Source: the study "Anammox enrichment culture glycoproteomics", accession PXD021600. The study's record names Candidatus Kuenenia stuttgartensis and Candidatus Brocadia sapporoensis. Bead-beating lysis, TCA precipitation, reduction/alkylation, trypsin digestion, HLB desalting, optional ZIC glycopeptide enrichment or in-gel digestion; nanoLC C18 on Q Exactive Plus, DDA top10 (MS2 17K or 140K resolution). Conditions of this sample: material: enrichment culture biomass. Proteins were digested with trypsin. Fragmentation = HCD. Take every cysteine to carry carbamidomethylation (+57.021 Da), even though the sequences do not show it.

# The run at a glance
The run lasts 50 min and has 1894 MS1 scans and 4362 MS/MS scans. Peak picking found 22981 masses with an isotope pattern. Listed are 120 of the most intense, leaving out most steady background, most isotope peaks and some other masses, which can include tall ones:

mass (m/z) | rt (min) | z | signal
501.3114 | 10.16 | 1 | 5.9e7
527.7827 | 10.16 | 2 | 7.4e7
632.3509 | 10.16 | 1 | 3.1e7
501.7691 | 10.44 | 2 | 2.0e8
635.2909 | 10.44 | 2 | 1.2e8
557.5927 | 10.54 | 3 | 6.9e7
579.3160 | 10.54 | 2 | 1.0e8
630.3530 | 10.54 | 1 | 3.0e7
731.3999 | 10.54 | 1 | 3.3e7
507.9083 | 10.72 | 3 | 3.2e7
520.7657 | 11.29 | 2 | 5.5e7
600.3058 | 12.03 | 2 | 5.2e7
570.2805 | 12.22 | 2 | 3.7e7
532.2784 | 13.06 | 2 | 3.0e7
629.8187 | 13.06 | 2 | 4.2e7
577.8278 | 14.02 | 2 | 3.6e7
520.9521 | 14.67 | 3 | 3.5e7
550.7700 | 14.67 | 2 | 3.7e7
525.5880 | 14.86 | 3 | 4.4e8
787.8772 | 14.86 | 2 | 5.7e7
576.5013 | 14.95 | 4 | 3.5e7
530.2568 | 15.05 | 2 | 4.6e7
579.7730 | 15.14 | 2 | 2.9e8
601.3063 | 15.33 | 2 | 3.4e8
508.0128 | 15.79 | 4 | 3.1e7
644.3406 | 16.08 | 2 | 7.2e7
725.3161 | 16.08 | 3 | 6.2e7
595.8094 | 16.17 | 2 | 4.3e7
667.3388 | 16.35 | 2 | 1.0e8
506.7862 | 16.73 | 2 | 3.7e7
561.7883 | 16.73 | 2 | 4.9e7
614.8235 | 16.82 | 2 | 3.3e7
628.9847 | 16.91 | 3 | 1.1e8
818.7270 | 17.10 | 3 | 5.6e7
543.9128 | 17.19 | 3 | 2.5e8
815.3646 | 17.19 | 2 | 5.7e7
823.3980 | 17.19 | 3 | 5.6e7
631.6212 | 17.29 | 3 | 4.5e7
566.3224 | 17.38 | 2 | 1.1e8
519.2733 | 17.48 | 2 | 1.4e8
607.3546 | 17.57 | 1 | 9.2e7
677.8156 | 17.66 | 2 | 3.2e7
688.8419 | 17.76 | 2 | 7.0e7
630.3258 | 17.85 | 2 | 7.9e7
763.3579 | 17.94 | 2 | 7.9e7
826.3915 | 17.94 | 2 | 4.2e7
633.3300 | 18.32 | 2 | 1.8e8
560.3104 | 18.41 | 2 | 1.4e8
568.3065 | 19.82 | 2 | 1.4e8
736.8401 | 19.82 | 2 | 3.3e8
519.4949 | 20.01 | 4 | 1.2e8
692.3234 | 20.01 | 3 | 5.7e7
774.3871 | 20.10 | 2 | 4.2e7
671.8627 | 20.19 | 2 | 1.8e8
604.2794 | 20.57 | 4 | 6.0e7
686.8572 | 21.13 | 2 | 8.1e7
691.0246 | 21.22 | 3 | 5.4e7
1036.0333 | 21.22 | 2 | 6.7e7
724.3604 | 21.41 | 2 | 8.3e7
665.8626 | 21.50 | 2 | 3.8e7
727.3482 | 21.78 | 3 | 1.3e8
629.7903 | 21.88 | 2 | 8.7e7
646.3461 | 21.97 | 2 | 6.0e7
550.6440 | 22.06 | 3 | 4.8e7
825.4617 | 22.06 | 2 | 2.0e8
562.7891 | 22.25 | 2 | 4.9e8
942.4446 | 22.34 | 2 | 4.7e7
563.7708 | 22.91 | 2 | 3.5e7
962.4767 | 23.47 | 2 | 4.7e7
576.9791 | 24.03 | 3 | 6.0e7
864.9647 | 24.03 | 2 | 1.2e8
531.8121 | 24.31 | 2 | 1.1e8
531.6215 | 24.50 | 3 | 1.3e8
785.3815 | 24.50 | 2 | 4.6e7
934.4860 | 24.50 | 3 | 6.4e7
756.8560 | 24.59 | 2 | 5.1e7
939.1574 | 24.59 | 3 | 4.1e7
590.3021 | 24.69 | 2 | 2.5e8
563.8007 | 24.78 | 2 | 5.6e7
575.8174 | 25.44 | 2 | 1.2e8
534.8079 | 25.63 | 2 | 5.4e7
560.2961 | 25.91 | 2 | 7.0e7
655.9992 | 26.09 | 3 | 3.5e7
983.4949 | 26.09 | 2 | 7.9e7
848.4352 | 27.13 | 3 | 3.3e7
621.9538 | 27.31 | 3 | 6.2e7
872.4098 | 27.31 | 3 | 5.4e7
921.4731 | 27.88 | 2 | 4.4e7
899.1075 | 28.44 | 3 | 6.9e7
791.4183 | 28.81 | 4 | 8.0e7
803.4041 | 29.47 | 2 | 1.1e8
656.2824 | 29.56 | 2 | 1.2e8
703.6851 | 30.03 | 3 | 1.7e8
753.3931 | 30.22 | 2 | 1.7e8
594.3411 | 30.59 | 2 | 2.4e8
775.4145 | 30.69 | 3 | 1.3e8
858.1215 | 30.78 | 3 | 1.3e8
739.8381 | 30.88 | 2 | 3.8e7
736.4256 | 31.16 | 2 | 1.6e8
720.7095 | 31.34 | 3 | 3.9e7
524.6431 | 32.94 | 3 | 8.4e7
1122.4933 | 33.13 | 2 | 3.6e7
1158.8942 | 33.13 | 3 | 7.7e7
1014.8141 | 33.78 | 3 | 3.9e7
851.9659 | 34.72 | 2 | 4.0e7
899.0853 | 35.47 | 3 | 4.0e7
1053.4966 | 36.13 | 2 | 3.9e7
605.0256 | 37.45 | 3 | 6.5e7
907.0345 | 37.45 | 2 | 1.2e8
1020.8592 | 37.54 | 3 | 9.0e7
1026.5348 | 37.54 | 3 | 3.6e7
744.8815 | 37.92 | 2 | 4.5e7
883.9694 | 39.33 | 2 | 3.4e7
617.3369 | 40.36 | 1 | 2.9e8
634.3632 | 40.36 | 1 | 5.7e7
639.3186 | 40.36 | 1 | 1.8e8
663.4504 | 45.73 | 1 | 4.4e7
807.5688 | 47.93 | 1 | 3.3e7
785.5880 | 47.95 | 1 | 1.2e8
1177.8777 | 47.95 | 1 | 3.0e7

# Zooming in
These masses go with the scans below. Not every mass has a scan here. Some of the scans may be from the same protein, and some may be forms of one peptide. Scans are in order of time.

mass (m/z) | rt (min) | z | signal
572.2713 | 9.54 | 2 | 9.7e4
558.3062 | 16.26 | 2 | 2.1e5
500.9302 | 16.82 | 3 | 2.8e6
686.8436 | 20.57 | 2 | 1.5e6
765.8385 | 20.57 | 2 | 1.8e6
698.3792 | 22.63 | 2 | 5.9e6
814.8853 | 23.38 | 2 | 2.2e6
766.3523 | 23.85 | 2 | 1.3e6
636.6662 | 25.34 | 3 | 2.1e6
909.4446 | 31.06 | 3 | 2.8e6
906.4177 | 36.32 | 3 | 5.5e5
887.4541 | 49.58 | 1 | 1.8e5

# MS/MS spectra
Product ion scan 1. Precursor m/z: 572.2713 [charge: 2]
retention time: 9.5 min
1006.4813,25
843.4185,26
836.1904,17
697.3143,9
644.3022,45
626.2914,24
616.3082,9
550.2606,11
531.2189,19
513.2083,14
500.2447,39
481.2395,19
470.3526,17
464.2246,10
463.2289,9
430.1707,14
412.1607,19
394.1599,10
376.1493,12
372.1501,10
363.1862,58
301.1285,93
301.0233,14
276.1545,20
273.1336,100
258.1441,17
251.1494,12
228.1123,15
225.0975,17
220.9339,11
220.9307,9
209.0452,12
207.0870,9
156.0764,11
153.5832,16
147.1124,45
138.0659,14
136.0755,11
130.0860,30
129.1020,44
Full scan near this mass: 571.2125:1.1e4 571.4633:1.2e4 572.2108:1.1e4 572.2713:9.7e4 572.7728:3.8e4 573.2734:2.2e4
Candidate sequences:
* HYETIHSEK	very strong
Peaks accounted for: y1-H2O (129.1020), y1-NH3 (130.0860), immonium Y (136.0755), y1 (147.1124), internal-HS-H2O (207.0870), internal-HS (225.0975), internal-IH (251.1494), y2-H2O (258.1441), a2 (273.1336), y2 (276.1545), b2 (301.1285), y3 (363.1862), internal-YET-H2O (376.1493), internal-YET (394.1599), b3-H2O (412.1607), b3 (430.1707), internal-ETIH (481.2395), y4 (500.2447), b4-H2O (513.2083), b4 (531.2189), a5 (616.3082), b5-H2O (626.2914), b5 (644.3022), y7 (843.4185), y8 (1006.4813)

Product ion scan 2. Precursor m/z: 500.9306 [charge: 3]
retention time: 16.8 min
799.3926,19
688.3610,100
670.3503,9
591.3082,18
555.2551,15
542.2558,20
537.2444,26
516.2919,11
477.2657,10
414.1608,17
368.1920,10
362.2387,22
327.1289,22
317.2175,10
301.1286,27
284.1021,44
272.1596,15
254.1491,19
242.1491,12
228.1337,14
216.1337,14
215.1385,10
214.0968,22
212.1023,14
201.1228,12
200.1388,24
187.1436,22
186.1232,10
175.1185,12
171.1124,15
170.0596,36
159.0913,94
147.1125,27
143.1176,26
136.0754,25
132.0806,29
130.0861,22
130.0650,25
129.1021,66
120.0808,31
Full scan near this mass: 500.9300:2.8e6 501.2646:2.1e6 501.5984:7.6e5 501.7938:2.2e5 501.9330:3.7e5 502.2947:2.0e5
Candidate sequences:
* WNLGTLQPNDSKK	very strong
Peaks accounted for: y1-H2O (129.1021), y1-NH3 (130.0861), internal-LG-CO (143.1176), y1 (147.1125), immonium W (159.0913), internal-LG (171.1124), internal-TL-CO (187.1436), internal-NL-CO (200.1388), internal-PN (212.1023), internal-TL (215.1385), internal-SK (216.1337), internal-NL (228.1337), internal-LQ (242.1491), internal-LGT-H2O (254.1491), internal-LGT (272.1596), b2-NH3 (284.1021), b2 (301.1286), internal-PND (327.1289), y3 (362.2387), internal-PNDS (414.1608), y4 (477.2657), internal-PNDSK (542.2558), b5-NH3 (555.2551), y5 (591.3082), y6-H2O (670.3503), y6 (688.3610), y7-NH3 (799.3926)

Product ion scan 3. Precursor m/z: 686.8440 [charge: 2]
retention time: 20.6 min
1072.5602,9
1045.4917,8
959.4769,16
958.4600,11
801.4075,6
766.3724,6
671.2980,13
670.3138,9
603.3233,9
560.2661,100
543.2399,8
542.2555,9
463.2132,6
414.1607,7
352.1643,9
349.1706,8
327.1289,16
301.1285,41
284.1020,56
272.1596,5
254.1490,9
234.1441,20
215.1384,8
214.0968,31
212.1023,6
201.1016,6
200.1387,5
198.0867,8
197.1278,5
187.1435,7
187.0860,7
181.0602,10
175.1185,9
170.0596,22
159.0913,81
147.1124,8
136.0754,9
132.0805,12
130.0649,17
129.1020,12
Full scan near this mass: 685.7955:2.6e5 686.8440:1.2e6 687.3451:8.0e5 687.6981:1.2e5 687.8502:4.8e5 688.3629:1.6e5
Relative to scan 2, this peptide measures about 128.10 Da lighter. Recurring here: that scan's b2 and y1. Shifted by that mass: scan 2's y3 to 234.1441 (y2 here), y4 to 349.1706 (y3 here), y5 to 463.2132 (y4 here), y6 to 560.2661 (y5 here).
Candidate sequences:
* WNLGTLQPNDSK	very strong
Peaks accounted for: y1-H2O (129.1020), y1 (147.1124), immonium W (159.0913), internal-TL-CO (187.1435), internal-TL-H2O (197.1278), internal-PN (212.1023), internal-TL (215.1384), y2 (234.1441), internal-LGT-H2O (254.1490), internal-LGT (272.1596), b2-NH3 (284.1020), b2 (301.1285), internal-PND (327.1289), y3 (349.1706), internal-PNDS (414.1607), y4 (463.2132), y5-H2O (542.2555), y5-NH3 (543.2399), y5 (560.2661), y6-H2O (670.3138), y6-NH3 (671.2980), y7 (801.4075), y9 (959.4769), y10 (1072.5602)

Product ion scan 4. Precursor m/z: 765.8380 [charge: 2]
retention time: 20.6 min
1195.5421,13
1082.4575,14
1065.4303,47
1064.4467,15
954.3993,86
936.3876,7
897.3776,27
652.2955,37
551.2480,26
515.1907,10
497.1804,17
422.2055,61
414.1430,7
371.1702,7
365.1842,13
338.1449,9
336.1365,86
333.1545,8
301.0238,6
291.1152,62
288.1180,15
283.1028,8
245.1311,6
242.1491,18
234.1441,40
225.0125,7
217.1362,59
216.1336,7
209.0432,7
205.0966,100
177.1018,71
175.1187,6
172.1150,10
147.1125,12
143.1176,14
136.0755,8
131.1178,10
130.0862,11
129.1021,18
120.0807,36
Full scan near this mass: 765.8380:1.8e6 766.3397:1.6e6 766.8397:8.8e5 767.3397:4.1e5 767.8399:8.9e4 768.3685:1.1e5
Candidate sequences:
* GFMIQGGGMTEGMSK	very strong
Peaks accounted for: immonium F (120.0807), y1-H2O (129.1021), y1-NH3 (130.0862), y1 (147.1125), a2 (177.1018), b2 (205.0966), y2-H2O (216.1336), internal-MI-CO (217.1362), y2 (234.1441), internal-IQ (242.1491), internal-MI (245.1311), internal-TEG (288.1180), b3 (336.1365), y3 (365.1842), y4 (422.2055), y5 (551.2480), y6 (652.2955), y9 (897.3776), y10-H2O (936.3876), y10 (954.3993), y11-H2O (1064.4467), y11-NH3 (1065.4303), y11 (1082.4575), y12 (1195.5421)

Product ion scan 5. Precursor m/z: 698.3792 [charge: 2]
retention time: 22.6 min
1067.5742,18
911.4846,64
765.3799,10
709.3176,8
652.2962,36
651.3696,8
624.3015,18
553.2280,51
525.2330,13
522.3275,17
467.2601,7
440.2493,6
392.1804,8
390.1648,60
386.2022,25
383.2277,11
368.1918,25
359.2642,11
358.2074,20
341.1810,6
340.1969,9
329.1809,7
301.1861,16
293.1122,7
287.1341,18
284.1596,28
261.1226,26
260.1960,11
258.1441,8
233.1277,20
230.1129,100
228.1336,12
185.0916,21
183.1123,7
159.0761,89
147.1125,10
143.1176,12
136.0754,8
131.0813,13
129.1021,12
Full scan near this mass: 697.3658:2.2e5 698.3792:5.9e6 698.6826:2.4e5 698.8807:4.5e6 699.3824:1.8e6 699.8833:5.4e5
Candidate sequences:
* TGAVGVPYEYVIK	very strong
Peaks accounted for: y1-H2O (129.1021), a2 (131.0813), immonium Y (136.0754), y1 (147.1125), b2 (159.0761), internal-GAV (228.1336), b3 (230.1129), internal-PY-CO (233.1277), y2 (260.1960), internal-PY (261.1226), internal-YE (293.1122), a4 (301.1861), b4 (329.1809), a5 (358.2074), y3 (359.2642), b5-H2O (368.1918), b5 (386.2022), internal-PYE (390.1648), internal-EYV (392.1804), b6-H2O (467.2601), y4 (522.3275), internal-PYEY (553.2280), y5 (651.3696), internal-PYEYV (652.2962), internal-PYEYVI (765.3799), y7 (911.4846), y9 (1067.5742)

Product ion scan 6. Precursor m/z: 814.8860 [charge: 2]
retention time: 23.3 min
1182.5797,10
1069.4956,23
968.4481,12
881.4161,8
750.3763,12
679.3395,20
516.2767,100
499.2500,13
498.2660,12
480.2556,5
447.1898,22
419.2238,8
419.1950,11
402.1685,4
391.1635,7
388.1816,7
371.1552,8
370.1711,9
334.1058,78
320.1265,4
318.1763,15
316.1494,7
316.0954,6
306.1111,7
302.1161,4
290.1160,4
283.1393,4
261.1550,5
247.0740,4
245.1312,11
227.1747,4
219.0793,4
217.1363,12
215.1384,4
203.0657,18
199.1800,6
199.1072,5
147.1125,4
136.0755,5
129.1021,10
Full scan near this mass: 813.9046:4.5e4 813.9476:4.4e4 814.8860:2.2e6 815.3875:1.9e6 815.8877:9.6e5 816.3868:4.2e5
Candidate sequences:
* SDMLITSMAYPTGNK	very strong
Peaks accounted for: y1-H2O (129.1021), immonium Y (136.0755), y1 (147.1125), internal-PT (199.1072), internal-LI-CO (199.1800), b2 (203.0657), internal-IT (215.1384), internal-ML-CO (217.1363), internal-SM (219.0793), internal-LI (227.1747), internal-ML (245.1312), internal-DM (247.0740), y2 (261.1550), internal-SMA (290.1160), internal-TSM-H2O (302.1161), a3 (306.1111), b3-H2O (316.0954), y3 (318.1763), internal-TSM (320.1265), b3 (334.1058), internal-PTGN (370.1711), internal-TSMA (391.1635), a4 (419.1950), y4 (419.2238), b4 (447.1898), y5-H2O (498.2660), y5-NH3 (499.2500), y5 (516.2767), y6 (679.3395), y7 (750.3763), y8 (881.4161), y9 (968.4481), y10 (1069.4956), y11 (1182.5797)

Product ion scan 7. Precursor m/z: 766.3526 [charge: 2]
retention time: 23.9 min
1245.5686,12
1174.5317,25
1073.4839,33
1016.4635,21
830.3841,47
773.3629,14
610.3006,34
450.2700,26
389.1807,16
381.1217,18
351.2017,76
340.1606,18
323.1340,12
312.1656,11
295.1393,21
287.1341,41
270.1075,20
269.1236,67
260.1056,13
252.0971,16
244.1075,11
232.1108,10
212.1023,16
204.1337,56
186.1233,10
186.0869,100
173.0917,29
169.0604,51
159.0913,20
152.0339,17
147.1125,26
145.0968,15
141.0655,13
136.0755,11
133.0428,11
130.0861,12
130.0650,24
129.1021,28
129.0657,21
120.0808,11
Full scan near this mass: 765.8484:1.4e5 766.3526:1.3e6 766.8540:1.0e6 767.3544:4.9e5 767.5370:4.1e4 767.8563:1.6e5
Candidate sequences:
* GQTATGWGYCVFGK	very strong
Peaks accounted for: immonium F (120.0808), y1-H2O (129.1021), y1-NH3 (130.0861), immonium C(cam) (133.0428), immonium Y (136.0755), internal-TA-CO (145.0968), y1 (147.1125), immonium W (159.0913), b2-NH3 (169.0604), internal-TA (173.0917), b2 (186.0869), y2-H2O (186.1233), y2 (204.1337), internal-CV-CO (232.1108), internal-GW (244.1075), internal-CV (260.1056), b3-H2O (269.1236), b3-NH3 (270.1075), b3 (287.1341), b4-H2O (340.1606), y3 (351.2017), internal-GYC (381.1217), y4 (450.2700), y5 (610.3006), y6 (773.3629), y7 (830.3841), y8 (1016.4635), y9 (1073.4839), y10 (1174.5317), y11 (1245.5686)

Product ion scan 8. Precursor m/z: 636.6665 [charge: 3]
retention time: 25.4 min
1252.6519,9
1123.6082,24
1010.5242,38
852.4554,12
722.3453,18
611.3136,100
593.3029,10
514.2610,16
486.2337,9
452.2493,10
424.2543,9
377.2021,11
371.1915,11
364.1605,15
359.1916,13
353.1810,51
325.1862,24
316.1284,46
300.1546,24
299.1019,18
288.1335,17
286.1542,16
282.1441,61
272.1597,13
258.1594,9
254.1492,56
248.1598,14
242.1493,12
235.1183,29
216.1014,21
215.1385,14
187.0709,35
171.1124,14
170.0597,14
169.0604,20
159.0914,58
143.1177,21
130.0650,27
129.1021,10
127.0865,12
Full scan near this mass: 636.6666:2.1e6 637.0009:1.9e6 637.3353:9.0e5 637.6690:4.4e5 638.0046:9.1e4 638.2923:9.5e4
Candidate sequences:
* EGIAVWELGTLQPHETK	very strong
Peaks accounted for: y1-H2O (129.1021), internal-GI-CO (143.1177), immonium W (159.0914), b2-H2O (169.0604), internal-GI (171.1124), b2 (187.0709), internal-TL (215.1385), internal-PH (235.1183), internal-LQ (242.1493), y2 (248.1598), internal-VW-CO (258.1594), a3 (272.1597), b3-H2O (282.1441), internal-VW (286.1542), internal-WE-CO (288.1335), b3 (300.1546), internal-WE (316.1284), b4-H2O (353.1810), y3-H2O (359.1916), internal-PHE (364.1605), b4 (371.1915), y3 (377.2021), b5-H2O (452.2493), internal-AVWE (486.2337), y4 (514.2610), y5-H2O (593.3029), y5 (611.3136), y6-NH3 (722.3453), y7 (852.4554), y9 (1010.5242), y10 (1123.6082), y11 (1252.6519)

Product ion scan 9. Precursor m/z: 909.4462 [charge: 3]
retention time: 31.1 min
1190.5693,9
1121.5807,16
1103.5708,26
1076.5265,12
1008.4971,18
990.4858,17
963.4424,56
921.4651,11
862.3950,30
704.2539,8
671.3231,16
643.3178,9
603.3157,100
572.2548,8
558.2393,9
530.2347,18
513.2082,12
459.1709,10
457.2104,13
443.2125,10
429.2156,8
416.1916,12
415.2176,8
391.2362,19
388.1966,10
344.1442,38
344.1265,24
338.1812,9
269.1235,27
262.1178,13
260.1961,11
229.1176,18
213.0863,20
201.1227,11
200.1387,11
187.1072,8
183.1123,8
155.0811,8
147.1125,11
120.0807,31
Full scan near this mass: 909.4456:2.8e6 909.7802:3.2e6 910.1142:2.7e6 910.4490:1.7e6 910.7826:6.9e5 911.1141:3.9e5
Candidate sequences:
* IDDVEVIHSLPGNFNITGSDPDMLK	very strong
Peaks accounted for: immonium F (120.0807), y1 (147.1125), internal-PG (155.0811), a2 (201.1227), internal-DP (213.0863), b2 (229.1176), y2 (260.1961), internal-NF (262.1178), internal-PGN (269.1235), internal-IHS (338.1812), internal-PDM (344.1265), b3 (344.1442), y3 (391.2362), a4 (415.2176), internal-PGNF (416.1916), b4 (443.2125), internal-PDML (457.2104), internal-DDVE (459.1709), internal-PGNFN (530.2347), b5 (572.2548), y5 (603.3157), internal-PGNFNI (643.3178), b6 (671.3231), y8 (862.3950), b8 (921.4651), y9 (963.4424), b9-H2O (990.4858), b9 (1008.4971), y10 (1076.5265), b10-H2O (1103.5708), b10 (1121.5807), y11 (1190.5693)

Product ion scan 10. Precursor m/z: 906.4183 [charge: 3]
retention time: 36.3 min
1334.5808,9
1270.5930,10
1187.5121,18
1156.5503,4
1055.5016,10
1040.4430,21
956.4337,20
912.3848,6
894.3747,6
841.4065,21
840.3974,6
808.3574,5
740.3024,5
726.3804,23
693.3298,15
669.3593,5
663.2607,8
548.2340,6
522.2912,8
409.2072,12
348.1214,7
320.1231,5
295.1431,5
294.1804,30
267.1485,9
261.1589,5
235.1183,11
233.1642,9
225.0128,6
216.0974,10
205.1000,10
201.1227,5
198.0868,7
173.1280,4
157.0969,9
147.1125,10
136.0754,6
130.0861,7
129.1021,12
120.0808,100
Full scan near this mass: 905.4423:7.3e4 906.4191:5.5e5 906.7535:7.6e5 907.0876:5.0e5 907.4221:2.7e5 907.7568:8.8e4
Candidate sequences:
* TMDPHSATAQFFINTVDN[Deamidated]GFLDFK	very strong
Peaks accounted for: immonium F (120.0808), y1-H2O (129.1021), y1-NH3 (130.0861), y1 (147.1125), internal-TV-CO (173.1280), internal-NT-H2O (198.0868), internal-TV (201.1227), a2 (205.1000), internal-NT (216.0974), internal-FI-CO (233.1642), internal-PH (235.1183), internal-FI (261.1589), internal-FF-CO (267.1485), y2 (294.1804), internal-FF (295.1431), a3 (320.1231), b3 (348.1214), y3 (409.2072), y4 (522.2912), y5 (669.3593), y6 (726.3804), b7 (740.3024), y7 (841.4065), b9-H2O (894.3747), b9 (912.3848), y8 (956.4337), b10 (1040.4430), y9 (1055.5016), y10 (1156.5503), b11 (1187.5121), y11 (1270.5930), b12 (1334.5808)

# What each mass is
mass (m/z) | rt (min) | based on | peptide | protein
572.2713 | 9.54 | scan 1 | HYETIHSEK | DUF11 domain-containing protein (Q1Q073)
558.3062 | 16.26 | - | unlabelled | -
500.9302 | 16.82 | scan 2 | WNLGTLQPNDSKK | DUF11 domain-containing protein (Q1Q073)
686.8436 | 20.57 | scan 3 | WNLGTLQPNDSK | DUF11 domain-containing protein (Q1Q073)
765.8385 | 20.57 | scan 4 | GFMIQGGGMTEGMSK | ppiB
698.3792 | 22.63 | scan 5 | TGAVGVPYEYVIK | DUF11 domain-containing protein (Q1Q073)
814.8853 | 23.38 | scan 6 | SDMLITSMAYPTGNK | DUF11 domain-containing protein (Q1Q073)
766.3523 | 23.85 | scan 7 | GQTATGWGYCVFGK | ppiB
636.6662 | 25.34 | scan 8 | EGIAVWELGTLQPHETK | DUF11 domain-containing protein (Q1Q073)
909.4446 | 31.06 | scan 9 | IDDVEVIHSLPGNFNITGSDPDMLK | DUF11 domain-containing protein (Q1Q073)
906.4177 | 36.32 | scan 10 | TMDPHSATAQFFINTVDN[Deamidated]GFLDFK | ppiB
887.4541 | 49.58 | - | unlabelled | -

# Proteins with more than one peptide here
- Scans 1, 2, 3, 5, 6, 8 and 9: 7 peptides of DUF11 domain-containing protein (KsCSTR_05100, Q1Q073, Kuenenia stuttgartiensis). These scans cover residues 54-62, 73-87, 102-114, 123-147, 155-171 and 377-389 of its 547 residues.
- Scans 4, 7 and 10: 3 peptides of Peptidyl-prolyl cis-trans isomerase (ppiB, Q1PYD2, Kuenenia stuttgartiensis). These scans cover residues 73-87 and 114-151 of its 190 residues.